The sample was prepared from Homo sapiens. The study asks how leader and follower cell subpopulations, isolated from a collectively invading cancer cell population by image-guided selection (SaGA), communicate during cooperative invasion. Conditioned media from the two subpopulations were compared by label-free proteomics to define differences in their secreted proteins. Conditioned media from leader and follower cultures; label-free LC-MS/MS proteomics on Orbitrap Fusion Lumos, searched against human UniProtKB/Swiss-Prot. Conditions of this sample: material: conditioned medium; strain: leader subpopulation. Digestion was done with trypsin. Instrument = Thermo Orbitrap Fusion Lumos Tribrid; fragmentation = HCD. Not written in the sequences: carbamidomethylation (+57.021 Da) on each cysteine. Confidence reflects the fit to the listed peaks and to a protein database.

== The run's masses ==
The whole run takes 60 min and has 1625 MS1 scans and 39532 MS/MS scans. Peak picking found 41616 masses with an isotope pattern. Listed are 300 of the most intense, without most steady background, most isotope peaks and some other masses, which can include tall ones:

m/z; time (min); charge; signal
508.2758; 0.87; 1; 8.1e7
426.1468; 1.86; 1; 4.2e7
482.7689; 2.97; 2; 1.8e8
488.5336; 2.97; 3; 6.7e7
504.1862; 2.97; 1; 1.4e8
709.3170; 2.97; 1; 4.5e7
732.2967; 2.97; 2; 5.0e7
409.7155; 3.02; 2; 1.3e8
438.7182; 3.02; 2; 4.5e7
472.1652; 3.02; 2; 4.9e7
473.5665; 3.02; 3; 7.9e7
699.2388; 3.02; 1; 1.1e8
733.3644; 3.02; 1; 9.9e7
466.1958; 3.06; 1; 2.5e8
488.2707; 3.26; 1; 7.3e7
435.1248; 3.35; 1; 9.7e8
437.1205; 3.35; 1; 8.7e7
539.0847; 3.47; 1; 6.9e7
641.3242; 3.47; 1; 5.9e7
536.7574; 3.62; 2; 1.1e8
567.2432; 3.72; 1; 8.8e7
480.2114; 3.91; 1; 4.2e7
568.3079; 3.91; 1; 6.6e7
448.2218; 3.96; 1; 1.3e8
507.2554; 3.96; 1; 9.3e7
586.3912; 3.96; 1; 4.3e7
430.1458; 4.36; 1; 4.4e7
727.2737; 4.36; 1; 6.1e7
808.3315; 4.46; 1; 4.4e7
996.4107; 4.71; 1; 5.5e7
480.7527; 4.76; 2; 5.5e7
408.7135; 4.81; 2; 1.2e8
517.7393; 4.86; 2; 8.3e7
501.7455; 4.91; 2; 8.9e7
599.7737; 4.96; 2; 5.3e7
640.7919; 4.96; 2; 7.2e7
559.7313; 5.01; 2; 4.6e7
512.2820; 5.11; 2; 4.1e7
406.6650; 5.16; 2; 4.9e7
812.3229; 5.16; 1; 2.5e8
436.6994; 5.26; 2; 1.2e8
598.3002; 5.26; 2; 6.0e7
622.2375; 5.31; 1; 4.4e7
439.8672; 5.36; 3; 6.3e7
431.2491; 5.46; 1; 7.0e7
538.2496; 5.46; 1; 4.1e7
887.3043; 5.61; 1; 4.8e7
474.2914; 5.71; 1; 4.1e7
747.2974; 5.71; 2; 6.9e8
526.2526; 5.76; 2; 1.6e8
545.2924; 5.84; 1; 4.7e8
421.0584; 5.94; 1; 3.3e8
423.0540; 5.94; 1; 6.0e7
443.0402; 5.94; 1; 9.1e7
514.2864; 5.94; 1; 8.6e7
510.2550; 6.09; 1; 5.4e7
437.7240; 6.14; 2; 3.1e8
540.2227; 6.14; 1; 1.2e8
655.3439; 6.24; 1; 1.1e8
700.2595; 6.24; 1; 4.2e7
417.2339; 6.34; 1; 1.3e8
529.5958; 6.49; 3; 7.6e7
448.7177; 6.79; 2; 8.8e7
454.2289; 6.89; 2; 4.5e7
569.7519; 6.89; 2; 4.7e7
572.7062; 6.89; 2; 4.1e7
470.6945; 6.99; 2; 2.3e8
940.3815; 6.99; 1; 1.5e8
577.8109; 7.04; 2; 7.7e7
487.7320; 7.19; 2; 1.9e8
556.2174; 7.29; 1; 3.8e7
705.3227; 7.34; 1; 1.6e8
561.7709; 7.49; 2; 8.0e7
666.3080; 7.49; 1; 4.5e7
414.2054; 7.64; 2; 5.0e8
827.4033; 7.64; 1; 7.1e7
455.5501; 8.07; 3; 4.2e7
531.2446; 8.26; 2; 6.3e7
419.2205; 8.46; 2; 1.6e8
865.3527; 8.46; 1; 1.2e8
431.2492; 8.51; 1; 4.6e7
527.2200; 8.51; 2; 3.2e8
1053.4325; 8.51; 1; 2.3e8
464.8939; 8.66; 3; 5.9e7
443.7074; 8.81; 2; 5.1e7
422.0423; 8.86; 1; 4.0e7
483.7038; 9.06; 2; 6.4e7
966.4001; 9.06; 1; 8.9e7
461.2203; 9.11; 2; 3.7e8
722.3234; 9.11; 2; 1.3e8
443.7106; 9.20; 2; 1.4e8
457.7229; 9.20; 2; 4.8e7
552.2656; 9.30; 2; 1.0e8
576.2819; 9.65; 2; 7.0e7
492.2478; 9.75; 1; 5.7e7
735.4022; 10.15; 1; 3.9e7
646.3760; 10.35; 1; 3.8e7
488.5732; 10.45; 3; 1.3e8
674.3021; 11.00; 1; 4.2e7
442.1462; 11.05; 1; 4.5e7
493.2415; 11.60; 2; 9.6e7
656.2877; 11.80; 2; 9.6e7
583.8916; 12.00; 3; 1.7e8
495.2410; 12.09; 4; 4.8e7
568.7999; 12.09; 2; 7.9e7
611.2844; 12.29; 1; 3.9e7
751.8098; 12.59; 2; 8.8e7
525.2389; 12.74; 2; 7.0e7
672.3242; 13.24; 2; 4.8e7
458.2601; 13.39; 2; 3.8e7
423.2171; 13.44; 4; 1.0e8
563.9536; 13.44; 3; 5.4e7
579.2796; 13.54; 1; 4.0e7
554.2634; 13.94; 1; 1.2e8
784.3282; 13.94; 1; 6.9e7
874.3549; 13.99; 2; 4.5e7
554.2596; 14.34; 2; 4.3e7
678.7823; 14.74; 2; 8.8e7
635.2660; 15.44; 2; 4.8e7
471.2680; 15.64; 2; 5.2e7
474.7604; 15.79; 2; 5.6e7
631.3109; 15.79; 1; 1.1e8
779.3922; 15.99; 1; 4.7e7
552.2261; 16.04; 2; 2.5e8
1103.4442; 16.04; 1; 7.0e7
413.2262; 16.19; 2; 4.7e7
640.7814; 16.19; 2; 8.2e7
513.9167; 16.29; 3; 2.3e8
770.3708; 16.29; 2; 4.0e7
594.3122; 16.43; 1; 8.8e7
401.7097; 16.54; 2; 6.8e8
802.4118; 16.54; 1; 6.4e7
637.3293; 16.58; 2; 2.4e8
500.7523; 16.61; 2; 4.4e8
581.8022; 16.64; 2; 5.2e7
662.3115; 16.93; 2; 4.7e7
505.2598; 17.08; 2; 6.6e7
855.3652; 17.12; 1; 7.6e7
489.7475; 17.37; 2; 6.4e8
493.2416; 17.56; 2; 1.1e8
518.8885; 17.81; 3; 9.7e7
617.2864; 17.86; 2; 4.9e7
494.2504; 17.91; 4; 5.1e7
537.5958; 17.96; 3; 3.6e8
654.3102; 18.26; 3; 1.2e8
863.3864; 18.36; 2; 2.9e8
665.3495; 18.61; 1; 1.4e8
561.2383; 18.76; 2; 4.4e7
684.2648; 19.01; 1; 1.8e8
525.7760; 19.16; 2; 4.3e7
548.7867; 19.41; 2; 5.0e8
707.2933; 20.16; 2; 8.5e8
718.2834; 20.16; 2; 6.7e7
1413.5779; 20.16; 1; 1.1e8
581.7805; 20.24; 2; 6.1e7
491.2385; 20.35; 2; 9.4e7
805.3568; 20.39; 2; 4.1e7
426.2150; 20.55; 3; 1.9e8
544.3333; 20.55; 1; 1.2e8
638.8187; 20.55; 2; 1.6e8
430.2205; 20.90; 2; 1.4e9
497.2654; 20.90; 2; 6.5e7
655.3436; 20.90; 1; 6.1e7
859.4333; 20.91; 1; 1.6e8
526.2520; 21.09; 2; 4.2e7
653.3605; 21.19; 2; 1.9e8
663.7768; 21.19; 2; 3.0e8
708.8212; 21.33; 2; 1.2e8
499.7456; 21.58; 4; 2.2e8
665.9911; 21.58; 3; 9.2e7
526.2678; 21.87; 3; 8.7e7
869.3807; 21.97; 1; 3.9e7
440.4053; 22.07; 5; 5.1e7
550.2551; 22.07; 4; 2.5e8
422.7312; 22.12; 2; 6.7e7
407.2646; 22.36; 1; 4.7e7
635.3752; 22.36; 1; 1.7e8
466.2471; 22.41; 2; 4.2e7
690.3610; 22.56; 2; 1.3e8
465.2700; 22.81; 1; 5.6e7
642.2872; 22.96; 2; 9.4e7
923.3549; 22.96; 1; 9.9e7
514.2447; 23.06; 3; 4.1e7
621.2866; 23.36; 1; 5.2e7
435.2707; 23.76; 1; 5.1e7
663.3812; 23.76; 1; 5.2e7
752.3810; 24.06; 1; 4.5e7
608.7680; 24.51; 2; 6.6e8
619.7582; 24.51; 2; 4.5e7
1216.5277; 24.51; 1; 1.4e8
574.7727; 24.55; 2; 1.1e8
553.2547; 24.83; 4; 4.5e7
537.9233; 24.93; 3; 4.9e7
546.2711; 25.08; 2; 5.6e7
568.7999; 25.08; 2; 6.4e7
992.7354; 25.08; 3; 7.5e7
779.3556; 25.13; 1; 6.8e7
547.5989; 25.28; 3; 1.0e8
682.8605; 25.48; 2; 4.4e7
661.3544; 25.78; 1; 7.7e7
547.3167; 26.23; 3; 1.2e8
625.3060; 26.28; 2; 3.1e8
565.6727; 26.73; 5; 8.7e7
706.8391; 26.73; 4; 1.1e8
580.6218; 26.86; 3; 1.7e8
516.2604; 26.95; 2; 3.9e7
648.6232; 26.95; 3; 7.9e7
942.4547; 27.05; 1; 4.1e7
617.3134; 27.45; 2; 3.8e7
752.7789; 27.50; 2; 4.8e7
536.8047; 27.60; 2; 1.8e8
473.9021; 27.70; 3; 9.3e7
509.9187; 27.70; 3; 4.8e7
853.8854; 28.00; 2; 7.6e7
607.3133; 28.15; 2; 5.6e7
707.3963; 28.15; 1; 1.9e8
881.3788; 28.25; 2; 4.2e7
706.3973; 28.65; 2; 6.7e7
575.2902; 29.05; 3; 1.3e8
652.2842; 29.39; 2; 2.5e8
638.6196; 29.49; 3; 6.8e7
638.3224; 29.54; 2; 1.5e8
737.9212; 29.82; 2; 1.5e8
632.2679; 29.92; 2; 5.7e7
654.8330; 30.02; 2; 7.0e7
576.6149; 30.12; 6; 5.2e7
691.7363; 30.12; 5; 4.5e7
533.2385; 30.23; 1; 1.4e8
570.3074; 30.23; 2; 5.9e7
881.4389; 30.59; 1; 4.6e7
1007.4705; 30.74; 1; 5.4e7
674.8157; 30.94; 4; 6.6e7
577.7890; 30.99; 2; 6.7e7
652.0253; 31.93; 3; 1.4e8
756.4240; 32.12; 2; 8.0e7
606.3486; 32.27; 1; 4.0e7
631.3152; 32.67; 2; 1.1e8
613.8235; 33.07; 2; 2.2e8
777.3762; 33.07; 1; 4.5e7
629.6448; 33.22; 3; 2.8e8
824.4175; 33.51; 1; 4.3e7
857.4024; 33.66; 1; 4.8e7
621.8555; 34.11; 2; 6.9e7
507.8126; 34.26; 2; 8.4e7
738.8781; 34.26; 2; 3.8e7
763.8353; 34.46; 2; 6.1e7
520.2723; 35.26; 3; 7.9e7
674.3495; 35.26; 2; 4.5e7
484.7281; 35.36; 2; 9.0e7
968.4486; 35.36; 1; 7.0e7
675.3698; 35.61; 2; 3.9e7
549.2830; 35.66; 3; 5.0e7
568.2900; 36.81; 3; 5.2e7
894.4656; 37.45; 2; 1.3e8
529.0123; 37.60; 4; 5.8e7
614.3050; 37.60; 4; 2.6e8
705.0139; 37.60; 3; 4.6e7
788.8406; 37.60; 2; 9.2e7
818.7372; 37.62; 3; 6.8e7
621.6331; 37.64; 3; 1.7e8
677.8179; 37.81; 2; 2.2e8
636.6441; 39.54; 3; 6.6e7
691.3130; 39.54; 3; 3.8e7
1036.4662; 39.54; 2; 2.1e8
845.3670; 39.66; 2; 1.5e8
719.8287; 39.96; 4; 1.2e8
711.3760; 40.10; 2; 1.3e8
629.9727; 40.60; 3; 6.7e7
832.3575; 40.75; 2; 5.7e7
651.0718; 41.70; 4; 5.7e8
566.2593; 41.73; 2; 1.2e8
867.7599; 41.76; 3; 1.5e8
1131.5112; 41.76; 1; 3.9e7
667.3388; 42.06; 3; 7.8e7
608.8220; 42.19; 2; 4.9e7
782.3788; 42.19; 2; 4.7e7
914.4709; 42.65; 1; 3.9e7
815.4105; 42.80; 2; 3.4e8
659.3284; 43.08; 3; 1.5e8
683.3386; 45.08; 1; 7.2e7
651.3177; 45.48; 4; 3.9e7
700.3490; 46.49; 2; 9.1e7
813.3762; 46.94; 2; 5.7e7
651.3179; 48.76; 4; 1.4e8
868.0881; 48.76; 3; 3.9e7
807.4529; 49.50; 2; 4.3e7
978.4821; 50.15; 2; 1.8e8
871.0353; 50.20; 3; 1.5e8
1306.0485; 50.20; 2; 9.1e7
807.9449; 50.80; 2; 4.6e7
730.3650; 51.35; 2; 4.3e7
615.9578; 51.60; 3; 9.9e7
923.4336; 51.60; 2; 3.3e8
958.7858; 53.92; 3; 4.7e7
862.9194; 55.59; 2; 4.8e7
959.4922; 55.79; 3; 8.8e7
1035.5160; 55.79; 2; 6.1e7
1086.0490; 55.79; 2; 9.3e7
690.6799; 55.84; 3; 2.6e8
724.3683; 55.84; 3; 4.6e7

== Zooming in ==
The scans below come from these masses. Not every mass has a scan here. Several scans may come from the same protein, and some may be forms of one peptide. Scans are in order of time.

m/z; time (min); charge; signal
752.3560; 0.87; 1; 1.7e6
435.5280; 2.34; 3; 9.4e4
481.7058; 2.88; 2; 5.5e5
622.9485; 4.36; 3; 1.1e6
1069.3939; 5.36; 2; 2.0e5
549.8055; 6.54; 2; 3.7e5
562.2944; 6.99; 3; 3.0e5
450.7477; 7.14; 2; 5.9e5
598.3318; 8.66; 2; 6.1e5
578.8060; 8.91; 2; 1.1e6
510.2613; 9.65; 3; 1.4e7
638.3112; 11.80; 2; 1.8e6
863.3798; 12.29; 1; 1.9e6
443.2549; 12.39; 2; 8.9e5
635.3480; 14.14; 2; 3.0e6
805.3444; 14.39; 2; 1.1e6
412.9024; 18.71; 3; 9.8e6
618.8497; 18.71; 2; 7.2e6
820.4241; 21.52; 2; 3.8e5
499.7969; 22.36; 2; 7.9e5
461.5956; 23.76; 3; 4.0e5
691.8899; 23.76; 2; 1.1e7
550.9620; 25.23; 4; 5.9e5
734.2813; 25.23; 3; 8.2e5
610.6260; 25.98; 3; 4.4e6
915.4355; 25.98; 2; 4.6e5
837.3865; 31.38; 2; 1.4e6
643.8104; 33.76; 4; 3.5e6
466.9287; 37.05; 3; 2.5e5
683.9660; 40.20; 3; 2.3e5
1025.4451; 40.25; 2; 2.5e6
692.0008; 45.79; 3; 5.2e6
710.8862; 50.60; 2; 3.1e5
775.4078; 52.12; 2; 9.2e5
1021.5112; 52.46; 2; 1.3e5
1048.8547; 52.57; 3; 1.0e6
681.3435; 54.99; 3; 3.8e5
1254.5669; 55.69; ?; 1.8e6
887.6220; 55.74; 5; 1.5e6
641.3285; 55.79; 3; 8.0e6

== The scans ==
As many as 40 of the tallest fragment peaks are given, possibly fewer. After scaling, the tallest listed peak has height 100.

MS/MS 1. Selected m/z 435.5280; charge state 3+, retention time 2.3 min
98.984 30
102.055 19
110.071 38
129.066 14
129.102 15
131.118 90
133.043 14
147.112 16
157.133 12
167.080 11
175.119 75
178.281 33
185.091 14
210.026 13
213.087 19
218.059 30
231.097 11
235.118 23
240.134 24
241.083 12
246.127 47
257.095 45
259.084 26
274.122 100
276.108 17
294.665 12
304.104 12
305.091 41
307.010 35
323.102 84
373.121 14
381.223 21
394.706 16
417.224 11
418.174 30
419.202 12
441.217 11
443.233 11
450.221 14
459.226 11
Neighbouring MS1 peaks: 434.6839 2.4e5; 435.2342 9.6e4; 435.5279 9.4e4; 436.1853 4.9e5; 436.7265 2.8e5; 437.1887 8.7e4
Proposed peptide: EEEEAEQERR
Posterior probability: 90%
Alternative assignments: nothing close
Peaks accounted for: {"a1": 102.055, "y1": 175.119, "a2": 231.097, "b2-H2O": 241.083, "y4++": 294.665, "y6++": 394.706, "y3-NH3": 443.233, "y7-H2O++": 450.221, "y7++": 459.226}

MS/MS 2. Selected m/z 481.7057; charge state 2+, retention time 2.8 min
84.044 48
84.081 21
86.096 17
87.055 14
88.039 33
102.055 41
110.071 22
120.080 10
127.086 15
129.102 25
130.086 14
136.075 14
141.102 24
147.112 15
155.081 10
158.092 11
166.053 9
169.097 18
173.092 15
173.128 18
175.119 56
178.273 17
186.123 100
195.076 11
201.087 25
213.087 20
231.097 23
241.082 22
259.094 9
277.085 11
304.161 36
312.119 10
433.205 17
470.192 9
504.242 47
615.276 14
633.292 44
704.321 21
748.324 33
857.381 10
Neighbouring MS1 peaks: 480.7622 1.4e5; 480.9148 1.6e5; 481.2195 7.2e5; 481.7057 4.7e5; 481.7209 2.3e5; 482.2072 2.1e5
Proposed peptide: EEAEAEER
Posterior probability: 99%
Alternative assignments: nothing close
Peaks accounted for: {"imm. E-H2O": 84.044, "a1": 102.055, "y1-NH3": 158.092, "y1": 175.119, "a2": 231.097, "b2-H2O": 241.082, "b2": 259.094, "y2": 304.161, "b3-H2O": 312.119, "y3": 433.205, "y4": 504.242, "y5-H2O": 615.276, "y6": 704.321}

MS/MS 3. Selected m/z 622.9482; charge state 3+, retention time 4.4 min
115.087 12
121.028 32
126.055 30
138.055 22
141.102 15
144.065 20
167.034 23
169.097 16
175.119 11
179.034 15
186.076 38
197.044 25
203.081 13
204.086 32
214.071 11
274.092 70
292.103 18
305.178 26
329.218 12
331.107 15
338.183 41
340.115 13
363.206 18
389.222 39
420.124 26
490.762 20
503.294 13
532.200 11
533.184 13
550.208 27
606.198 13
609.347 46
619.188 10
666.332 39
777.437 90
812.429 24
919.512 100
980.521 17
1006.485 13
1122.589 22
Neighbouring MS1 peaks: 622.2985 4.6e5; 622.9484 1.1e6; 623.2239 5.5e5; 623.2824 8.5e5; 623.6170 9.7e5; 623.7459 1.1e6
Proposed peptide: unidentified

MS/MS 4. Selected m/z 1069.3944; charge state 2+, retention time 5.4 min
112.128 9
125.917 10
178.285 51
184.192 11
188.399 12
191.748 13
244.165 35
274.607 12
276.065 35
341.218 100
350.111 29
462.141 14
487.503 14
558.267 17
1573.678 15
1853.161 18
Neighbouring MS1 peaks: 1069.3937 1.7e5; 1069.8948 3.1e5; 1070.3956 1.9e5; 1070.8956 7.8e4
Proposed peptide: CDGQVDCDNGSDEQGCPPK
Posterior probability: 60%
Alternative assignments: none of these (40%)
Peaks accounted for: {"y2": 244.165, "b2": 276.065, "y3": 341.218, "y5": 558.267}

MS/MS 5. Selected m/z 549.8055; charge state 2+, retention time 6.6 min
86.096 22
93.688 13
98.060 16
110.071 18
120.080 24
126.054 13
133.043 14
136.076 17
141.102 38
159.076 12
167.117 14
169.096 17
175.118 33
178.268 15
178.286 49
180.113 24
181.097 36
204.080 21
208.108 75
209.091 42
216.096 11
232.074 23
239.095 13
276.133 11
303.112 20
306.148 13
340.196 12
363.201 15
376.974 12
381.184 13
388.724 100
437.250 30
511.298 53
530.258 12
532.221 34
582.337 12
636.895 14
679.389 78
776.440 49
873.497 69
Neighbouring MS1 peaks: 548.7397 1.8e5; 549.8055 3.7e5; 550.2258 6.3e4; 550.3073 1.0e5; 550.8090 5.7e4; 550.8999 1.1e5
Proposed peptide: QPPPPAPAPAR
Posterior probability: 99%
Alternative assignments: nothing close
Peaks accounted for: {"internal-PA-CO": 141.102, "internal-PA": 169.096, "y1": 175.118, "b2-H2O": 208.108, "b2-NH3": 209.091, "b3-NH3": 306.148, "y7++": 340.196, "internal-PPPA": 363.201, "y8++": 388.724, "y9++": 437.250, "y5": 511.298, "y6": 582.337, "y7": 679.389, "y8": 776.440, "y9": 873.497}

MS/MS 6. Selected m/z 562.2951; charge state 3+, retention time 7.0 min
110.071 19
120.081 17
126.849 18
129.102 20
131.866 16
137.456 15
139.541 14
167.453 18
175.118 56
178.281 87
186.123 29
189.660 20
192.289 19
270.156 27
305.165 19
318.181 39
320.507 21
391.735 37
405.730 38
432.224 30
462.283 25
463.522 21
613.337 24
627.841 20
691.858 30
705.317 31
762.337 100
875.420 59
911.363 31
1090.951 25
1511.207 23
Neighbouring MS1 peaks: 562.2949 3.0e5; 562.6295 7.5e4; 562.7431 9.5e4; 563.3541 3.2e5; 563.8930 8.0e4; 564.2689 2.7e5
Proposed peptide: RRPESALLGGSEAGER
Posterior probability: 90%
Alternative assignments: nothing close
Peaks accounted for: {"y1": 175.118, "b4++": 270.156, "b7++": 405.730, "y4": 432.224, "b8++": 462.283, "y7": 705.317, "y8": 762.337, "y9": 875.420}

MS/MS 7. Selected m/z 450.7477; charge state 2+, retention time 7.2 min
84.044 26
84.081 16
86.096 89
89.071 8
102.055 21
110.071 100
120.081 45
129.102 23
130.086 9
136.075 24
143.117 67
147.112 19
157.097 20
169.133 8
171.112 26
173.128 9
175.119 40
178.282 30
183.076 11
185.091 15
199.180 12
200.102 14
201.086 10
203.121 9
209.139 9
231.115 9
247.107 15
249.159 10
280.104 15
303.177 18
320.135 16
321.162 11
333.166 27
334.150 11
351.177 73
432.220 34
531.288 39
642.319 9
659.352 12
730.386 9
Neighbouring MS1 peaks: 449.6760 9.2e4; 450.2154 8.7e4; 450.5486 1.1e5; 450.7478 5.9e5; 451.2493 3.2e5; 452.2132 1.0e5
Proposed peptide: GLAQVEAGR
Posterior probability: 99%
Alternative assignments: nothing close
Peaks accounted for: {"imm. E-H2O": 84.044, "imm. L/I": 86.096, "imm. E": 102.055, "a2": 143.117, "b2": 171.112, "y1": 175.119, "y3": 303.177, "y4": 432.220, "y5": 531.288, "y6-NH3": 642.319, "y6": 659.352, "y7": 730.386}

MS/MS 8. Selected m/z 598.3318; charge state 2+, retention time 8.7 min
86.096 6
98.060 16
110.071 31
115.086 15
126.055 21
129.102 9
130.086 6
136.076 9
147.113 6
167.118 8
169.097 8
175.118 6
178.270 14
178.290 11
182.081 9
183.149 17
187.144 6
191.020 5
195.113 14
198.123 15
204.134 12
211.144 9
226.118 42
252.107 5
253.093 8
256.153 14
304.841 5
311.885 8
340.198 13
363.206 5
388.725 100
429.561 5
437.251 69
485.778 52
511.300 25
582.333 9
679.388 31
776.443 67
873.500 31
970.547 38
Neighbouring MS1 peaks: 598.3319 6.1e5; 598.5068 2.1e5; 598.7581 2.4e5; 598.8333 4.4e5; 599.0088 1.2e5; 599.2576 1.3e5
Relative to scan 5, the neutral mass is about 97.05 Da heavier. Recurring here: that scan's y5, y6, y7, y7++, y8, y8++, y9 and y9++.
Proposed peptide: PQPPPPAPAPAR
Posterior probability: 99%
Alternative assignments: nothing close
Peaks accounted for: {"internal-PP-CO": 167.118, "internal-PA": 169.097, "y1": 175.118, "internal-PP": 195.113, "a2": 198.123, "b2": 226.118, "y7++": 340.198, "internal-PPPA": 363.206, "y8++": 388.725, "y9++": 437.251, "y10++": 485.778, "y5": 511.300, "y6": 582.333, "y7": 679.388, "y8": 776.443, "y9": 873.500, "y10": 970.547}

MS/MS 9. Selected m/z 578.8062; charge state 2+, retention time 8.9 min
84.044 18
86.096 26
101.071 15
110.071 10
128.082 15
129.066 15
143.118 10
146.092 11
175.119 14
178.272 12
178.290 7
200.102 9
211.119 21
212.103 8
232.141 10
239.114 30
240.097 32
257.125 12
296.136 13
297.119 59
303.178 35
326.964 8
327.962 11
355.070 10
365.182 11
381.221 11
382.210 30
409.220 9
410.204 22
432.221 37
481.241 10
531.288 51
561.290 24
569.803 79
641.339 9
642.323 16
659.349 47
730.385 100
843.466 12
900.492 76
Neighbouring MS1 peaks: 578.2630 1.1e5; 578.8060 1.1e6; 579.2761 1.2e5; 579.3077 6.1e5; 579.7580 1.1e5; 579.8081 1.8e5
Against scan 7, the neutral mass is about 256.12 Da heavier. Recurring here: scan 7's y1, y3, y4, y5, y6 and y7.
Proposed peptide: QQGLAQVEAGR
Posterior probability: 99%
Alternative assignments: nothing close
Peaks accounted for: {"imm. E-H2O": 84.044, "imm. L/I": 86.096, "a1": 101.071, "internal-AG": 129.066, "y1": 175.119, "internal-AQ": 200.102, "y2": 232.141, "b2-H2O": 239.114, "b2-NH3": 240.097, "b2": 257.125, "b3-H2O": 296.136, "b3-NH3": 297.119, "y3": 303.178, "b4-H2O": 409.220, "b4-NH3": 410.204, "y4": 432.221, "b5-NH3": 481.241, "y5": 531.288, "parent-H2O++": 569.803, "y6-H2O": 641.339, "y6-NH3": 642.323, "y6": 659.349, "y7": 730.385, "y8": 843.466, "y9": 900.492}

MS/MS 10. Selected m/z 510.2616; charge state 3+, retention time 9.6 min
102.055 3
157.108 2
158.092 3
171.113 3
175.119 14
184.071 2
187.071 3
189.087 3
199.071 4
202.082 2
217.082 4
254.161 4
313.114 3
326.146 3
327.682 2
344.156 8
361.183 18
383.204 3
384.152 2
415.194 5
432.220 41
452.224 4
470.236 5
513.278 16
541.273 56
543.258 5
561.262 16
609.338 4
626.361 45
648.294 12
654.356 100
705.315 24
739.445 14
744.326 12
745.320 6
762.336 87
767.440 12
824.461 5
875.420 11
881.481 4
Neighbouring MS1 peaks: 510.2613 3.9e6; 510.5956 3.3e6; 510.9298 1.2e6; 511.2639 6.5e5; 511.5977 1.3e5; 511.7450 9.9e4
Against scan 6, the neutral mass is about 156.10 Da lighter. The peaks in common include that scan's y1, y4, y7, y8 and y9. Shifted by that mass, divided by the ion's charge: that scan's b7++ to 327.682 (b6++ here).
Proposed peptide: RPESALLGGSEAGER
Posterior probability: 99%
Alternative assignments: nothing close
Peaks accounted for: {"imm. E": 102.055, "y1-H2O": 157.108, "y1-NH3": 158.092, "internal-LG": 171.113, "y1": 175.119, "internal-GGS-H2O": 184.071, "internal-GE": 187.071, "internal-ES-CO": 189.087, "internal-ES-H2O": 199.071, "internal-GGS": 202.082, "internal-ES": 217.082, "b2": 254.161, "b6++": 327.682, "y3-NH3": 344.156, "y3": 361.183, "b3": 383.204, "y4-NH3": 415.194, "y4": 432.220, "b4-H2O": 452.224, "b4": 470.236, "a5": 513.278, "b5": 541.273, "y5": 561.262, "a6": 626.361, "y6": 648.294, "b6": 654.356, "y7": 705.315, "a7": 739.445, "y8-H2O": 744.326, "y8": 762.336, "b7": 767.440, "b8": 824.461, "y9": 875.420, "b9": 881.481}

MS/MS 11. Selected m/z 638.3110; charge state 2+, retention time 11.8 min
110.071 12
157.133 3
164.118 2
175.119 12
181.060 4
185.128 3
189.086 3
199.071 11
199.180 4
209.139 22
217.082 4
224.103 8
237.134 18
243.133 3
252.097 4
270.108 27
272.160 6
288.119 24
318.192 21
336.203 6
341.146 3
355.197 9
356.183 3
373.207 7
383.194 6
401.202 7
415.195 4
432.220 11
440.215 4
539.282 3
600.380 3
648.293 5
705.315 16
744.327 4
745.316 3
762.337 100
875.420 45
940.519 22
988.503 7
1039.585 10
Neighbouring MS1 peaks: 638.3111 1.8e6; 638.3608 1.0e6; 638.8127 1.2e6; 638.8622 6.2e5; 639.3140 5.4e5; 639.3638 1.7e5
Relative to scan 10, the neutral mass is about 253.16 Da lighter. Recurring here: that scan's y1, y4, y6, y7, y8 and y9. Shifted by that mass: scan 10's b4 to 217.082 (b2 here), b5 to 288.119 (b3 here), b6 to 401.202 (b4 here).
Proposed peptide: ESALLGGSEAGER
Posterior probability: 99%
Alternative assignments: nothing close
Peaks accounted for: {"internal-AL-CO": 157.133, "y1": 175.119, "internal-AL": 185.128, "a2": 189.086, "b2-H2O": 199.071, "b2": 217.082, "b3-H2O": 270.108, "internal-SAL": 272.160, "b3": 288.119, "a4": 373.207, "b4-H2O": 383.194, "b4": 401.202, "y4-NH3": 415.195, "y4": 432.220, "y6": 648.293, "y7": 705.315, "y8-H2O": 744.327, "y8-NH3": 745.316, "y8": 762.337, "y9": 875.420, "y10": 988.503}

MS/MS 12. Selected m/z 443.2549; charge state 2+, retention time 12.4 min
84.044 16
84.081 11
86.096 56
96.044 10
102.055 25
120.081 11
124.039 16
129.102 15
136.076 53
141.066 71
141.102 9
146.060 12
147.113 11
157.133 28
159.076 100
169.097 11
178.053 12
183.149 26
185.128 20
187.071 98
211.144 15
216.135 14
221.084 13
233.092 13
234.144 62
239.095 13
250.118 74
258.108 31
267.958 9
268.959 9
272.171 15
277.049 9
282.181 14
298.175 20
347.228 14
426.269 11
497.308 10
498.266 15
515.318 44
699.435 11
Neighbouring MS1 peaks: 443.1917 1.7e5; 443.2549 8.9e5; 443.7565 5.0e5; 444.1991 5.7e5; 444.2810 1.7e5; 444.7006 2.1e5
Proposed peptide: GEALAPLSK
Posterior probability: 99%
Alternative assignments: nothing close
Peaks accounted for: {"imm. E-H2O": 84.044, "imm. K-NH3": 84.081, "imm. L/I": 86.096, "imm. E": 102.055, "y1-H2O": 129.102, "internal-AP-CO": 141.102, "y1": 147.113, "internal-AL-CO": 157.133, "a2": 159.076, "internal-AP": 169.097, "internal-PL-CO": 183.149, "internal-AL": 185.128, "b2": 187.071, "internal-PL": 211.144, "y2-H2O": 216.135, "y2": 234.144, "b3": 258.108, "internal-LAP": 282.181, "internal-PLS": 298.175, "y3": 347.228, "y4-H2O": 426.269, "y5-H2O": 497.308, "y5": 515.318, "y7": 699.435}

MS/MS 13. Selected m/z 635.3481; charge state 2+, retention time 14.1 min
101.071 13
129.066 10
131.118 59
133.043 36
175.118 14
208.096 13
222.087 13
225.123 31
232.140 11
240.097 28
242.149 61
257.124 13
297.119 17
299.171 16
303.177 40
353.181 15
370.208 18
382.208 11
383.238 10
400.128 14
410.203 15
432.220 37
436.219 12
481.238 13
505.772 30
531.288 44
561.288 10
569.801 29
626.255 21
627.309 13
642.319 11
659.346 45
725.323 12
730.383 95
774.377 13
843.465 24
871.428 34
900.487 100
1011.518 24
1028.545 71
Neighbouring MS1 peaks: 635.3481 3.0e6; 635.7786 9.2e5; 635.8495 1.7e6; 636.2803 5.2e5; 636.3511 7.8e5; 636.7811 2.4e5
Against scan 9, this peptide measures about 113.08 Da heavier. Recurring here: scan 9's y2, y3, y4, y5, y6, y7, y8 and y9. Shifted by that mass: that scan's b2 to 370.208 (b3 here).
Proposed peptide: LQQGLAQVEAGR
Posterior probability: 99%
Alternative assignments: nothing close
Peaks accounted for: {"imm. Q": 101.071, "internal-AG": 129.066, "y1": 175.118, "b2-NH3": 225.123, "y2": 232.140, "b2": 242.149, "internal-QQ": 257.124, "internal-QGL": 299.171, "y3": 303.177, "b3-NH3": 353.181, "b3": 370.208, "b4-NH3": 410.203, "y4": 432.220, "y10-H2O++": 505.772, "y5": 531.288, "y11-H2O++": 569.801, "y6-NH3": 642.319, "y6": 659.346, "y7": 730.383, "y8": 843.465, "y9": 900.487, "y10-NH3": 1011.518, "y10": 1028.545}

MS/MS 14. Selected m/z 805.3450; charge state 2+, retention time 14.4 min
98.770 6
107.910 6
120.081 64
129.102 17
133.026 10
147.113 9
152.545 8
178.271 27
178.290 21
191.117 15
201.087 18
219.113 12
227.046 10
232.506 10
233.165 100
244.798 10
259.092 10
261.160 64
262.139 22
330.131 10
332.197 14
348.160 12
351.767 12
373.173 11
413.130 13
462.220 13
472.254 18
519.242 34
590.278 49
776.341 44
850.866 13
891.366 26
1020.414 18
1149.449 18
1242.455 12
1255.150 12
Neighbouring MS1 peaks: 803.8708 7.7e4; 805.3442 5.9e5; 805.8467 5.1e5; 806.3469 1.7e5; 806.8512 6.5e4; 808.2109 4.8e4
Proposed peptide: LFAEEEDGEAGAEDK
Posterior probability: 99%
Alternative assignments: nothing close
Peaks accounted for: {"imm. F": 120.081, "y1-H2O": 129.102, "y1": 147.113, "internal-FA-CO": 191.117, "internal-AE": 201.087, "internal-FA": 219.113, "a2": 233.165, "internal-EE": 259.092, "b2": 261.160, "y2": 262.139, "internal-AEE": 330.131, "b3": 332.197, "y3-H2O": 373.173, "y4": 462.220, "y5": 519.242, "b5": 590.278, "y8": 776.341, "b8": 891.366, "b9": 1020.414, "y11": 1149.449}

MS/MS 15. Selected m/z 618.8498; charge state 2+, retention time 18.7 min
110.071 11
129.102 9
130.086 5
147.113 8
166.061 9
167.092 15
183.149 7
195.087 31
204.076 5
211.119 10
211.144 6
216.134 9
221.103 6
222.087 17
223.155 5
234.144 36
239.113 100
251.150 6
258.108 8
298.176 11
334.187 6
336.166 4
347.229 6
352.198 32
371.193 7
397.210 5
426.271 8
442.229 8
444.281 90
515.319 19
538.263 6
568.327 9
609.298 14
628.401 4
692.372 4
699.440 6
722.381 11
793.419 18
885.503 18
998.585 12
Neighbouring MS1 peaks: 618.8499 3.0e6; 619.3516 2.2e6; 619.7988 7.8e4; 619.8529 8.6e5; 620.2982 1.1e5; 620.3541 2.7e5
Compared with scan 12, the neutral mass is about 351.19 Da heavier. Shared peaks include scan 12's y1, y2, y3, y5 and y7. Shifted by that mass: that scan's b2 to 538.263 (b5 here), b3 to 609.298 (b6 here).
Proposed peptide: THLGEALAPLSK
Posterior probability: 99%
Alternative assignments: nothing close
Peaks accounted for: {"imm. H": 110.071, "y1-H2O": 129.102, "y1-NH3": 130.086, "y1": 147.113, "internal-PL-CO": 183.149, "a2": 211.119, "internal-PL": 211.144, "y2-H2O": 216.134, "b2-H2O": 221.103, "internal-HL-CO": 223.155, "y2": 234.144, "b2": 239.113, "internal-HL": 251.150, "internal-GEA": 258.108, "internal-PLS": 298.176, "b3-H2O": 334.187, "y3": 347.229, "b3": 352.198, "internal-LGEA": 371.193, "b8++": 397.210, "y4-H2O": 426.271, "y4": 444.281, "y5": 515.319, "b5": 538.263, "y11++": 568.327, "b6": 609.298, "y6": 628.401, "y7": 699.440, "b7": 722.381, "b8": 793.419, "y9": 885.503, "y10": 998.585}

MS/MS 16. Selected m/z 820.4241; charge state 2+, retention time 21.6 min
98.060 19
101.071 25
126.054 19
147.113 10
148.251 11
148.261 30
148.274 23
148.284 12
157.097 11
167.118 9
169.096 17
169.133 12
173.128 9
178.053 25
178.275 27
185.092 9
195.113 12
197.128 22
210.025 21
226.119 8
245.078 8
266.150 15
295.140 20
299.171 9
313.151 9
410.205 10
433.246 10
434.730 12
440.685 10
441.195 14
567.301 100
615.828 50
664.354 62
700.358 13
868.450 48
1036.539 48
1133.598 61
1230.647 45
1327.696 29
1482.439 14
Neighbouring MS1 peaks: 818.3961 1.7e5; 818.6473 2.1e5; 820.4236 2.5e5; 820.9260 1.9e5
Proposed peptide: SPQPPPPAPAPARDEL
Posterior probability: 90%
Alternative assignments: nothing close
Peaks accounted for: {"imm. Q": 101.071, "a2": 157.097, "internal-PP-CO": 167.118, "internal-PA": 169.096, "b2": 185.092, "internal-PP": 195.113, "internal-PQ": 226.119, "internal-DE": 245.078, "internal-PPA": 266.150, "b3-H2O": 295.140, "b3": 313.151, "b4": 410.205, "y8++": 434.730, "y11++": 567.301, "y12++": 615.828, "y13++": 664.354, "y6": 700.358, "y8": 868.450, "y10": 1036.539, "y11": 1133.598, "y12": 1230.647, "y13": 1327.696}

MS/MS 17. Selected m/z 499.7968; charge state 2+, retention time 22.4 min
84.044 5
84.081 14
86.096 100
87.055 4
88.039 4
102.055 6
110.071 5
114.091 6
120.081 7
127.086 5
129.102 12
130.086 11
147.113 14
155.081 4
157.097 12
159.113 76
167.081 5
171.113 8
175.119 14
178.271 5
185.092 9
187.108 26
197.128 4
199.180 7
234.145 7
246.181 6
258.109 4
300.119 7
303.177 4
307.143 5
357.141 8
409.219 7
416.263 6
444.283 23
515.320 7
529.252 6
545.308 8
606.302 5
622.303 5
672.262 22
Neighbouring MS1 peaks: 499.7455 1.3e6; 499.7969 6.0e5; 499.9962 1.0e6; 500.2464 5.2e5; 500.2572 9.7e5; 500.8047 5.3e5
Against scan 12, the neutral mass is about 113.08 Da heavier. Shared peaks include scan 12's y1, y2 and y5.
Proposed peptide: LGEALAPLSK
Posterior probability: 99%
Alternative assignments: nothing close
Peaks accounted for: {"imm. E-H2O": 84.044, "imm. K-NH3": 84.081, "imm. L/I": 86.096, "imm. E": 102.055, "y1-H2O": 129.102, "y1-NH3": 130.086, "y1": 147.113, "b2": 171.113, "y2": 234.145, "internal-GEA": 258.109, "y4": 444.283, "y5": 515.320}

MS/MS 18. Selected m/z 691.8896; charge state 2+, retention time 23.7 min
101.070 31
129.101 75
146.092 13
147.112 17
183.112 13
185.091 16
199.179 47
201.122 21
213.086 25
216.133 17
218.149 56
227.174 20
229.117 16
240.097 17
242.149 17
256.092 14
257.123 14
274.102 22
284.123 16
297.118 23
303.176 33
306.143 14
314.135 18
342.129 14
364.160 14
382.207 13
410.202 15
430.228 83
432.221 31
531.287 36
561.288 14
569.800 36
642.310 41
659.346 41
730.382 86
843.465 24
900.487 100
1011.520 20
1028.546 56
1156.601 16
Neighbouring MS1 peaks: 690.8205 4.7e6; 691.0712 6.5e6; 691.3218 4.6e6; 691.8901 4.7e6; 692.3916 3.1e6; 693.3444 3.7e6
Against scan 13, the neutral mass is about 113.08 Da heavier. Recurring here: that scan's y3, y4, y5, y6, y7, y8, y9 and y10.
Proposed peptide: LLQQGLAQVEAGR
Posterior probability: 99%
Alternative assignments: nothing close
Peaks accounted for: {"imm. Q": 101.070, "a2": 199.179, "internal-VE-CO": 201.122, "b2": 227.174, "internal-VE": 229.117, "internal-LQ": 242.149, "internal-QQ": 257.123, "y3": 303.176, "y4": 432.221, "y5": 531.287, "y11-H2O++": 569.800, "y6": 659.346, "y7": 730.382, "y8": 843.465, "y9": 900.487, "y10-NH3": 1011.520, "y10": 1028.546, "y11": 1156.601}

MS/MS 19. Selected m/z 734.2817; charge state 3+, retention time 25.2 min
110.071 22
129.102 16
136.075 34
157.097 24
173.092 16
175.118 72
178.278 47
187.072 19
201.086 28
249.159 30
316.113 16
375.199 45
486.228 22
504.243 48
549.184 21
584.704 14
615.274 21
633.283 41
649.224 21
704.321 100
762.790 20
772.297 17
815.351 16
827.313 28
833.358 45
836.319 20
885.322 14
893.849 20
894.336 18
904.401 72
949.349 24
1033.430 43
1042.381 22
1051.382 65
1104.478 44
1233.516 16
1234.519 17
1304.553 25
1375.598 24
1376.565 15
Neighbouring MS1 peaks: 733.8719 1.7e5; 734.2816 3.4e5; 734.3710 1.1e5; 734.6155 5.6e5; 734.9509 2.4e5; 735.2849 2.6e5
Proposed peptide: VGEEDEEAAEAEAEAEEAER with a calcium ion in place of two protons (+37.947 Da) (unlocalised)
Posterior probability: 90%
Alternative assignments: nothing close
Peaks accounted for: {"a2": 129.102, "b2": 157.097, "internal-AE-CO": 173.092, "y1": 175.118, "internal-GE": 187.072, "internal-AE": 201.086, "internal-GEE": 316.113, "y3": 375.199, "y4-H2O": 486.228, "y4": 504.243, "y5-H2O": 615.274, "y5": 633.283, "y6": 704.321, "y14-H2O++": 762.790, "y7-H2O": 815.351, "y15-H2O++": 827.313, "y7": 833.358, "y15++": 836.319, "y16-NH3++": 885.322, "y8": 904.401, "y17-H2O++": 949.349, "y9": 1033.430, "y19-H2O++": 1042.381, "y19++": 1051.382, "y10": 1104.478, "y11": 1233.516, "y11 iso1": 1234.519, "y12": 1304.553, "y13": 1375.598}

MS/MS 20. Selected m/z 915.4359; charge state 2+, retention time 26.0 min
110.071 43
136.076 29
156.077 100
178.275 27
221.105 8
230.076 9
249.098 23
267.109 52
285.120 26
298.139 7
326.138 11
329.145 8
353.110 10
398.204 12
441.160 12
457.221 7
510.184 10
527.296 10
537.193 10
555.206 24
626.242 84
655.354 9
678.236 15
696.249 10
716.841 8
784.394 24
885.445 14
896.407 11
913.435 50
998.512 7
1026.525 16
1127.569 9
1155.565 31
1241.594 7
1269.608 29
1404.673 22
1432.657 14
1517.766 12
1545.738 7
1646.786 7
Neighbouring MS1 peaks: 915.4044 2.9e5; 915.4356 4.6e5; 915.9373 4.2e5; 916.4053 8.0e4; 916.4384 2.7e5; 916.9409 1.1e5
Proposed peptide: RLQEQEELENYIEH
Posterior probability: 99%
Alternative assignments: nothing close
Peaks accounted for: {"imm. H": 110.071, "imm. Y": 136.076, "y1": 156.077, "y2-H2O": 267.109, "y2": 285.120, "y3": 398.204, "b7++": 457.221, "b4": 527.296, "b5": 655.354, "b11++": 716.841, "b6": 784.394, "a7": 885.445, "b7-NH3": 896.407, "b7": 913.435, "b8": 1026.525, "a9": 1127.569, "b9": 1155.565, "b10": 1269.608, "a11": 1404.673, "b11": 1432.657, "a12": 1517.766, "b12": 1545.738}

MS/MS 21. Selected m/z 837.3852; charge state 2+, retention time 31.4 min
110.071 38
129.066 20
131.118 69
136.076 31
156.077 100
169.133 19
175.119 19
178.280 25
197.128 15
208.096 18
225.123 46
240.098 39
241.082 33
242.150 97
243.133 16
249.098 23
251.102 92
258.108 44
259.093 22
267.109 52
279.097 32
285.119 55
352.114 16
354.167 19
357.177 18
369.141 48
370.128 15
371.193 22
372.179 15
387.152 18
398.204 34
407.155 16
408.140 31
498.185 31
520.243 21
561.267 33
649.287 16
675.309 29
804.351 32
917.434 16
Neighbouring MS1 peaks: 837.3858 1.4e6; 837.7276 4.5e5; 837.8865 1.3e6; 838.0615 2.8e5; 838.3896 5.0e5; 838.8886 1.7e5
Compared with scan 20, the neutral mass is about 156.10 Da lighter. Recurring here: scan 20's y1, y2 and y3. Moved by the same mass: that scan's b4 to 371.193 (b3 here).
Proposed peptide: LQEQEELENYIEH
Posterior probability: 99%
Alternative assignments: nothing close
Peaks accounted for: {"imm. H": 110.071, "imm. Y": 136.076, "y1": 156.077, "b2-NH3": 225.123, "internal-QE-H2O": 240.098, "internal-EE-H2O": 241.082, "b2": 242.150, "internal-EL": 243.133, "internal-QE": 258.108, "internal-EE": 259.093, "y2-H2O": 267.109, "y2": 285.119, "b3-NH3": 354.167, "internal-LEN": 357.177, "internal-EQE-H2O": 369.141, "b3": 371.193, "internal-EEL": 372.179, "internal-EQE": 387.152, "y3": 398.204, "internal-ENY": 407.155, "internal-LENY": 520.243, "y4": 561.267, "y5": 675.309, "y6": 804.351, "y7": 917.434}

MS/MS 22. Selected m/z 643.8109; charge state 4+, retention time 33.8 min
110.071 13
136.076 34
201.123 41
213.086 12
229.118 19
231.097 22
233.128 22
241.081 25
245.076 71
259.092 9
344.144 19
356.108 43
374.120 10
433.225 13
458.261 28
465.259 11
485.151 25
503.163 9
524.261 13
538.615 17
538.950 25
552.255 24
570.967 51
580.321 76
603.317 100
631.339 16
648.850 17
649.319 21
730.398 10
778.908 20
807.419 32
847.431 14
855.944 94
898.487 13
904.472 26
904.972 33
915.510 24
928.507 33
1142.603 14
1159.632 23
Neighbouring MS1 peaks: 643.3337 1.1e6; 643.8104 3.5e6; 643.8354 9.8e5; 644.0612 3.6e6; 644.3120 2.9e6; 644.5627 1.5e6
Proposed peptide: EEDEVYPPGPYHPFPNYIRPR
Posterior probability: 99%
Alternative assignments: nothing close
Peaks accounted for: {"imm. H": 110.071, "imm. Y": 136.076, "internal-EV-CO": 201.123, "internal-EV": 229.118, "a2": 231.097, "b2-H2O": 241.081, "internal-ED": 245.076, "b2": 259.092, "internal-DEV": 344.144, "b3-H2O": 356.108, "b3": 374.120, "y7++": 458.261, "b4-H2O": 485.151, "b4": 503.163, "y13+++": 538.615, "y13+++ iso1": 538.950, "internal-PGPYH": 552.255, "y14+++": 570.967, "y9++": 580.321, "y15+++": 603.317, "y10++": 648.850, "y12++": 778.908, "y13++": 807.419, "y14-NH3++": 847.431, "y14++": 855.944, "y7-NH3": 898.487, "y15++": 904.472, "y15++ iso1": 904.972, "y7": 915.510, "y9-NH3": 1142.603, "y9": 1159.632}

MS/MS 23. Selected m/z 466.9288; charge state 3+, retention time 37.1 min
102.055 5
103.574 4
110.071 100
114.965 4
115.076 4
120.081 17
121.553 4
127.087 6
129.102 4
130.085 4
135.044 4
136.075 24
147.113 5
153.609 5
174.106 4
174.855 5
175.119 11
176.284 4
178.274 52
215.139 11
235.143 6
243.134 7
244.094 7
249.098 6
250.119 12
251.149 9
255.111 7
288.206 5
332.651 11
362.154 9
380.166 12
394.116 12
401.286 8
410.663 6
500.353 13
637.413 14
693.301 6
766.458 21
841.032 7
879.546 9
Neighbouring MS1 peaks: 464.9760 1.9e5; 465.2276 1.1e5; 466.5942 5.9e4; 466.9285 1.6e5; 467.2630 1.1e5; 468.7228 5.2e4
Proposed peptide: LENYIEHVLLR
Posterior probability: 99%
Alternative assignments: nothing close
Peaks accounted for: {"imm. E": 102.055, "imm. H": 110.071, "imm. Y": 136.075, "y1": 175.119, "a2": 215.139, "b2": 243.134, "internal-EN": 244.094, "y2": 288.206, "y3": 401.286, "y4": 500.353, "y5": 637.413, "y6": 766.458, "y7": 879.546}

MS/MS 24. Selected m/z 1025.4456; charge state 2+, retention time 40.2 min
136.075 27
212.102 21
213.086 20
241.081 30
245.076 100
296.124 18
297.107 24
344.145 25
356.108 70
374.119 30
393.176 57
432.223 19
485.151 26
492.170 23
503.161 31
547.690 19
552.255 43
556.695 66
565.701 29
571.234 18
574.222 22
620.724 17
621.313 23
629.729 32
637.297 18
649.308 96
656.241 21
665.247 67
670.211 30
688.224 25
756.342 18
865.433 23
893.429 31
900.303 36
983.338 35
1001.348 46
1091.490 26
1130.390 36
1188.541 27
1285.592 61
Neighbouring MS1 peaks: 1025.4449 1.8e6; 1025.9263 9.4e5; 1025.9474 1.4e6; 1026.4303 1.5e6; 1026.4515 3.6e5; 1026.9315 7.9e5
Compared with scan 22, this peptide measures about 522.34 Da lighter. Recurring here: scan 22's b3 and b4. Moved by the same mass: that scan's y7 to 393.176 (y3 here), y9 to 637.297 (y5 here).
Proposed peptide: EEDEVYPPGPYHPFPNY
Posterior probability: 99%
Alternative assignments: nothing close
Peaks accounted for: {"imm. Y": 136.075, "b2-H2O": 241.081, "y2": 296.124, "internal-DEV": 344.145, "b3-H2O": 356.108, "b3": 374.119, "y3": 393.176, "b4-H2O": 485.151, "b4": 503.161, "internal-PGPYH": 552.255, "y5": 637.297, "internal-PPGPYH": 649.308, "y9": 1091.490, "y10": 1188.541, "y11": 1285.592}

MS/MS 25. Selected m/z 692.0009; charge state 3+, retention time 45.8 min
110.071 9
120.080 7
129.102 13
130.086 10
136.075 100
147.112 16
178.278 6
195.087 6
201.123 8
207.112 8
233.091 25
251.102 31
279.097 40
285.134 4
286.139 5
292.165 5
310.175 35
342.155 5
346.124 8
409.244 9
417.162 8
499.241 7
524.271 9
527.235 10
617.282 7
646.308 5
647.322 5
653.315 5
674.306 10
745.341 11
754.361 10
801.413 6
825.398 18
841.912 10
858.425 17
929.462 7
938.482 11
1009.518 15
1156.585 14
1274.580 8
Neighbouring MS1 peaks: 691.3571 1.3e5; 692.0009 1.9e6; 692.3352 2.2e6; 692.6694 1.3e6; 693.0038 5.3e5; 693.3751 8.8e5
Proposed peptide: DEATVRMAVQDAVDALMQ[Ammonia-loss]K
Posterior probability: 30%
Alternative assignments: none of these (70%)
Peaks accounted for: {"y1-H2O": 129.102, "y1-NH3": 130.086, "y1": 147.112, "b4": 417.162, "y8": 858.425}

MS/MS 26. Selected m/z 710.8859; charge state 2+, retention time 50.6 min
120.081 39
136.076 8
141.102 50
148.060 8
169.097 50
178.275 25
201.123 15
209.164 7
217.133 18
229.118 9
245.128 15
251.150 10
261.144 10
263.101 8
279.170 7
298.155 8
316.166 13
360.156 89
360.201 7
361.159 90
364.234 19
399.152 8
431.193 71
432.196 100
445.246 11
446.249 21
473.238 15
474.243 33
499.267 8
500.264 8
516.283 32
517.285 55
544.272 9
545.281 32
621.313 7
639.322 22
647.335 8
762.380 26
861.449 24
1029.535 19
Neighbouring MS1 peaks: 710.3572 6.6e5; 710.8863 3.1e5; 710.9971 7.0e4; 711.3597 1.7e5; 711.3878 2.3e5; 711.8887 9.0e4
Proposed peptide: LHLPADDVVSIIE
Posterior probability: 85%
Alternative assignments: none of these (15%)
Peaks accounted for: {"y1": 148.060, "b2": 251.150, "y2": 261.144, "b3": 364.234, "b7": 762.380, "b8": 861.449, "b10-H2O": 1029.535}

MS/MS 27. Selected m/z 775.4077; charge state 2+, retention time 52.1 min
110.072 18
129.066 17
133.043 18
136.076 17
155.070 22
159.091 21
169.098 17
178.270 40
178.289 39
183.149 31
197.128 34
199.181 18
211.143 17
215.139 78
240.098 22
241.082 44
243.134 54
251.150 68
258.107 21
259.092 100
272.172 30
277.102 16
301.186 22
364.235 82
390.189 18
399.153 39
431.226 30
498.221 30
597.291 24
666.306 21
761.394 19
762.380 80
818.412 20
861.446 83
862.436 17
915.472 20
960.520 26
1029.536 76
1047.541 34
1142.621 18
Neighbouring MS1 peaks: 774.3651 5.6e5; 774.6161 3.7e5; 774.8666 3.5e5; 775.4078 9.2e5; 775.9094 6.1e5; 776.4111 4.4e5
Against scan 26, the neutral mass is about 129.04 Da heavier. The peaks in common include scan 26's b2, b3, b7 and b8. Shifted by that mass: scan 26's y1 to 277.102 (y2 here), y2 to 390.189 (y3 here).
Proposed peptide: LHLPADDVVSIIEE
Posterior probability: 99%
Alternative assignments: nothing close
Peaks accounted for: {"imm. H": 110.072, "internal-PA": 169.098, "internal-LP-CO": 183.149, "internal-LP": 211.143, "internal-IE-CO": 215.139, "internal-IE": 243.134, "b2": 251.150, "y2-H2O": 259.092, "y2": 277.102, "b3": 364.235, "y3": 390.189, "internal-PADD": 399.153, "b8++": 431.226, "internal-PADDV": 498.221, "internal-PADDVV": 597.291, "b7": 762.380, "b8": 861.446, "b9": 960.520, "b10-H2O": 1029.536, "b10": 1047.541, "b11-H2O": 1142.621}

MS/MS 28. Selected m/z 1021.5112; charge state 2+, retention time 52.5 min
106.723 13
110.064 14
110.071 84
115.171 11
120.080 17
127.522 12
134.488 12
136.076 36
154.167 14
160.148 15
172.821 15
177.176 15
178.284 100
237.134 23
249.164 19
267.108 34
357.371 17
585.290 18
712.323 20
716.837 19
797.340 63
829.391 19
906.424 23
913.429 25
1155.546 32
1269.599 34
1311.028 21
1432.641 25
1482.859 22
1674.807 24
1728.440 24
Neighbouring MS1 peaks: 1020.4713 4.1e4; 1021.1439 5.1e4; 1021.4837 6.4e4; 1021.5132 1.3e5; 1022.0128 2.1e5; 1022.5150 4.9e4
Against scan 20, this peptide measures about 212.15 Da heavier. Recurring here: that scan's b7, b9, b10, b11 and b11++.
Proposed peptide: RLQEQEELENYIEHVL
Posterior probability: 90%
Alternative assignments: nothing close
Peaks accounted for: {"imm. H": 110.071, "imm. Y": 136.076, "b11++": 716.837, "b13-NH3++": 829.391, "b14++": 906.424, "b7": 913.429, "b9": 1155.546, "b10": 1269.599, "b11": 1432.641, "b13": 1674.807}

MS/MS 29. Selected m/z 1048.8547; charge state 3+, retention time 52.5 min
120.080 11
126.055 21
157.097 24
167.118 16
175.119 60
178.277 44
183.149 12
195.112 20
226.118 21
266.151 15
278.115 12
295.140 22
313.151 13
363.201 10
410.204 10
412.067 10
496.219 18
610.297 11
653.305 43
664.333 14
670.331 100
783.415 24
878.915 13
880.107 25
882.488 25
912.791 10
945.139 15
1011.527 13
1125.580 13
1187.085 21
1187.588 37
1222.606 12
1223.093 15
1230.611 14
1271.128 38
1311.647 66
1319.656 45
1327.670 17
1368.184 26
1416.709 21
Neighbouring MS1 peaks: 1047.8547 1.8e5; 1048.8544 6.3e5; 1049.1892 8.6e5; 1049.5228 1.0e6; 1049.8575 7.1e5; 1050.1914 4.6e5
Against scan 16, this peptide measures about 1504.71 Da heavier. Recurring here: scan 16's b3 and b4. Shifted by that mass, divided by the ion's charge: that scan's y8++ to 1187.085 (y20++ here), y11++ to 1319.656 (y23++ here), y12++ to 1368.184 (y24++ here), y13++ to 1416.709 (y25++ here).
Proposed peptide: SPQPPPPAPAPARDELPDWNEVLPPWDR
Posterior probability: 90%
Alternative assignments: nothing close
Peaks accounted for: {"a2": 157.097, "internal-PP-CO": 167.118, "y1": 175.119, "internal-PP": 195.112, "internal-PQ": 226.118, "internal-PPA": 266.151, "b3-H2O": 295.140, "b3": 313.151, "internal-PPPA": 363.201, "b4": 410.204, "internal-PPWD": 496.219, "y5-NH3": 653.305, "y5": 670.331, "y6": 783.415, "y7": 882.488, "y8": 1011.527, "y9": 1125.580, "y20++": 1187.085, "y20++ iso1": 1187.588, "y21++": 1222.606, "y22++": 1271.128, "y10": 1311.647, "y23++": 1319.656, "y24++": 1368.184, "y25++": 1416.709}

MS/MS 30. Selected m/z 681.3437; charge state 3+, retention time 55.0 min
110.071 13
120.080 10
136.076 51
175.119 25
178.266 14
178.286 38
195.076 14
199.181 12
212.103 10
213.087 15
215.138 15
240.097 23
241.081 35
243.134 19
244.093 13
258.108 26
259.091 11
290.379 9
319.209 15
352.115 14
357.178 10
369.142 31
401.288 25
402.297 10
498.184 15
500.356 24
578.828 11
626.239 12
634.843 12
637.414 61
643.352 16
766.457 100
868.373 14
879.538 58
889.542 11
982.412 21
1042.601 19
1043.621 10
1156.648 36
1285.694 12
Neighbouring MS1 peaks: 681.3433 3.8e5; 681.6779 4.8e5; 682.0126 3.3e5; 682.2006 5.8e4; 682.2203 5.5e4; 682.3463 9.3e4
Compared with scan 23, the neutral mass is about 643.24 Da heavier. Shared peaks include that scan's y1, y3, y4, y5, y6 and y7.
Proposed peptide: QEQEELENYIEHVLLR
Posterior probability: 99%
Alternative assignments: nothing close
Peaks accounted for: {"imm. H": 110.071, "imm. Y": 136.076, "y1": 175.119, "internal-EL-CO": 215.138, "b2-H2O": 240.097, "b2-NH3": 241.081, "internal-EL": 243.134, "internal-EN": 244.093, "b2": 258.108, "internal-EE": 259.091, "y5++": 319.209, "internal-LEN": 357.178, "b3-NH3": 369.142, "y3": 401.288, "b4-NH3": 498.184, "y4": 500.356, "y9++": 578.828, "b5-H2O": 626.239, "y10-NH3++": 634.843, "y5": 637.414, "y10++": 643.352, "y6": 766.457, "b7-H2O": 868.373, "y7": 879.538, "b8-H2O": 982.412, "y8": 1042.601, "y9": 1156.648, "y10": 1285.694}

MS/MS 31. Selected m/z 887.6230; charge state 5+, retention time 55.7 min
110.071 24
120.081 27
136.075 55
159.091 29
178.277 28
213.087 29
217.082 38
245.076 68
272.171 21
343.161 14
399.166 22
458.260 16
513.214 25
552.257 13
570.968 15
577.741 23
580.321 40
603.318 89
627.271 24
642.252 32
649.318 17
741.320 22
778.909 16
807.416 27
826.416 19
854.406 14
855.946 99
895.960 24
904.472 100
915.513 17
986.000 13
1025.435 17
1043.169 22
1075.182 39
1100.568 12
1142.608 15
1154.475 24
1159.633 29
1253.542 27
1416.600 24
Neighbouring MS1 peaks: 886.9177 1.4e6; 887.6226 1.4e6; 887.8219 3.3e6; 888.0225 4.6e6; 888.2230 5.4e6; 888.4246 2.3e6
Against scan 22, this peptide measures about 1861.86 Da heavier. Shared peaks include scan 22's y9, y9++, y12++, y13++, y14++, y14+++, y15++ and y15+++.
Proposed peptide: DELPDWNEVLPPWDREEDEVYPPGPYHPFPNYIRPR
Posterior probability: 90%
Alternative assignments: nothing close
Peaks accounted for: {"imm. H": 110.071, "imm. F": 120.081, "imm. Y": 136.075, "imm. W": 159.091, "internal-PD": 213.087, "a2": 217.082, "b2": 245.076, "y2": 272.171, "internal-NEV": 343.161, "internal-PDW": 399.166, "y7++": 458.260, "internal-PGPYH": 552.257, "y14+++": 570.968, "y9++": 580.321, "y15+++": 603.318, "internal-PDWNE": 642.252, "internal-PDWNEV": 741.320, "y12++": 778.909, "y13++": 807.416, "y14++": 855.946, "y15-NH3++": 895.960, "y15++": 904.472, "y7": 915.513, "y16++": 986.000, "y26+++": 1075.182, "y9-NH3": 1142.608, "y9": 1159.633}

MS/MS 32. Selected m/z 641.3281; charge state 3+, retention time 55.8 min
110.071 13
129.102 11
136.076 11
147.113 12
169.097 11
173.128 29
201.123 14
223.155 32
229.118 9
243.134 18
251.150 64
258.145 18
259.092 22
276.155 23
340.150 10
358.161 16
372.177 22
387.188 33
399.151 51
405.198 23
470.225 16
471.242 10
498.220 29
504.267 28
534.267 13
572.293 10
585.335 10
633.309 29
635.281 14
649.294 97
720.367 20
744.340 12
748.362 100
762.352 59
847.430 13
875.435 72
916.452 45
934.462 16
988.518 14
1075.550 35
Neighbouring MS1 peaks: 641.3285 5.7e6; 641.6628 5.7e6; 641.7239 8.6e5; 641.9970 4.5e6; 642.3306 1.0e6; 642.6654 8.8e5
Proposed peptide: HLPADDVVSIIEEVEEK
Posterior probability: 99%
Alternative assignments: nothing close
Peaks accounted for: {"imm. H": 110.071, "y1-H2O": 129.102, "y1": 147.113, "internal-PA": 169.097, "internal-SI-CO": 173.128, "internal-SI": 201.123, "a2": 223.155, "internal-EV": 229.118, "internal-IE": 243.134, "b2": 251.150, "y2-H2O": 258.145, "internal-EE": 259.092, "y2": 276.155, "internal-EEV-H2O": 340.150, "internal-EEV": 358.161, "internal-IEE": 372.177, "y3-H2O": 387.188, "internal-PADD": 399.151, "y3": 405.198, "internal-IEEV": 471.242, "internal-PADDV": 498.220, "y4": 504.267, "b5": 534.267, "y5": 633.309, "b6": 649.294, "a7": 720.367, "y6-H2O": 744.340, "b7": 748.362, "y6": 762.352, "b8": 847.430, "y7": 875.435, "b9-H2O": 916.452, "b9": 934.462, "y8": 988.518, "y9": 1075.550}

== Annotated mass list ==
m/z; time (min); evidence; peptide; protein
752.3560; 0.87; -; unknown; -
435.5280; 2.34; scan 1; EEEEAEQERR; VGF
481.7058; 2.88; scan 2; EEAEAEER; VGF
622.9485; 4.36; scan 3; unknown; -
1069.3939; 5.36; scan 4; CDGQVDCDNGSDEQGCPPK (uncertain); LDLR, if the peptide is right
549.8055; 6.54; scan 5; QPPPPAPAPAR; VGF
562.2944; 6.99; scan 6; RRPESALLGGSEAGER; VGF
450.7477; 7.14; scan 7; GLAQVEAGR; VGF
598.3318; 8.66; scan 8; PQPPPPAPAPAR; VGF
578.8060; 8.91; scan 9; QQGLAQVEAGR; VGF
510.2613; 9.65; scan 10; RPESALLGGSEAGER; VGF
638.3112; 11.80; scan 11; ESALLGGSEAGER; VGF
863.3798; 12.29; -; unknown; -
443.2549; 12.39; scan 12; GEALAPLSK; VGF
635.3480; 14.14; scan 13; LQQGLAQVEAGR; VGF
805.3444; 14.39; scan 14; LFAEEEDGEAGAEDK; VGF
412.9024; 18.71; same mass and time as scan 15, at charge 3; THLGEALAPLSK; VGF
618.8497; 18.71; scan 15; THLGEALAPLSK; VGF
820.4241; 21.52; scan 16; SPQPPPPAPAPARDEL; VGF
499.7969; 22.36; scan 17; LGEALAPLSK; VGF
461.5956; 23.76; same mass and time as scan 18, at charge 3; LLQQGLAQVEAGR; VGF
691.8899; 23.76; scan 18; LLQQGLAQVEAGR; VGF
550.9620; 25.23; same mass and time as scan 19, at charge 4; VGEEDEEAAEAEAEAEEAER with a calcium ion in place of two protons (+37.947 Da); the site is not settled; VGF
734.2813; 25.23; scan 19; VGEEDEEAAEAEAEAEEAER with a calcium ion in place of two protons (+37.947 Da) (unlocalised); VGF
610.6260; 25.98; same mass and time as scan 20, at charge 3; RLQEQEELENYIEH; VGF
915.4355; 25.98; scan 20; RLQEQEELENYIEH; VGF
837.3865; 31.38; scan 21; LQEQEELENYIEH; VGF
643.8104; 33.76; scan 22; EEDEVYPPGPYHPFPNYIRPR; VGF
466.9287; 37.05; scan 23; LENYIEHVLLR; VGF
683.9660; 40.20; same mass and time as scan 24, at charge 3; EEDEVYPPGPYHPFPNY; VGF
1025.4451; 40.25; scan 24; EEDEVYPPGPYHPFPNY; VGF
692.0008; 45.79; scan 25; DEATVRMAVQDAVDALMQ[Ammonia-loss]K (only a guess); RANGAP1, if the peptide is right
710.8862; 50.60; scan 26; LHLPADDVVSIIE; VGF
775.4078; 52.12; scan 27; LHLPADDVVSIIEE; VGF
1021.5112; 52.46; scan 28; RLQEQEELENYIEHVL; VGF
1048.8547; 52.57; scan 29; SPQPPPPAPAPARDELPDWNEVLPPWDR; VGF
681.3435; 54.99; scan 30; QEQEELENYIEHVLLR; VGF
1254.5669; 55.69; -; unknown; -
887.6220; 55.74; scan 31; DELPDWNEVLPPWDREEDEVYPPGPYHPFPNYIRPR; VGF
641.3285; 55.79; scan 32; HLPADDVVSIIEEVEEK; VGF

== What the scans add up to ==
- Scans 1, 2, 5, 6, 7, 8, 9, 10, 11, 12, 13, 14, 15, 16, 17, 18, 19, 20, 21, 22, 23, 24, 26, 27, 28, 29, 30, 31 and 32: 29 peptides of Neurosecretory protein VGF (VGF, O15240). These scans cover residues 256-267, 280-308, 363-372, 378-397, 404-418, 462-479, 505-553 and 588-613 of its 615 residues.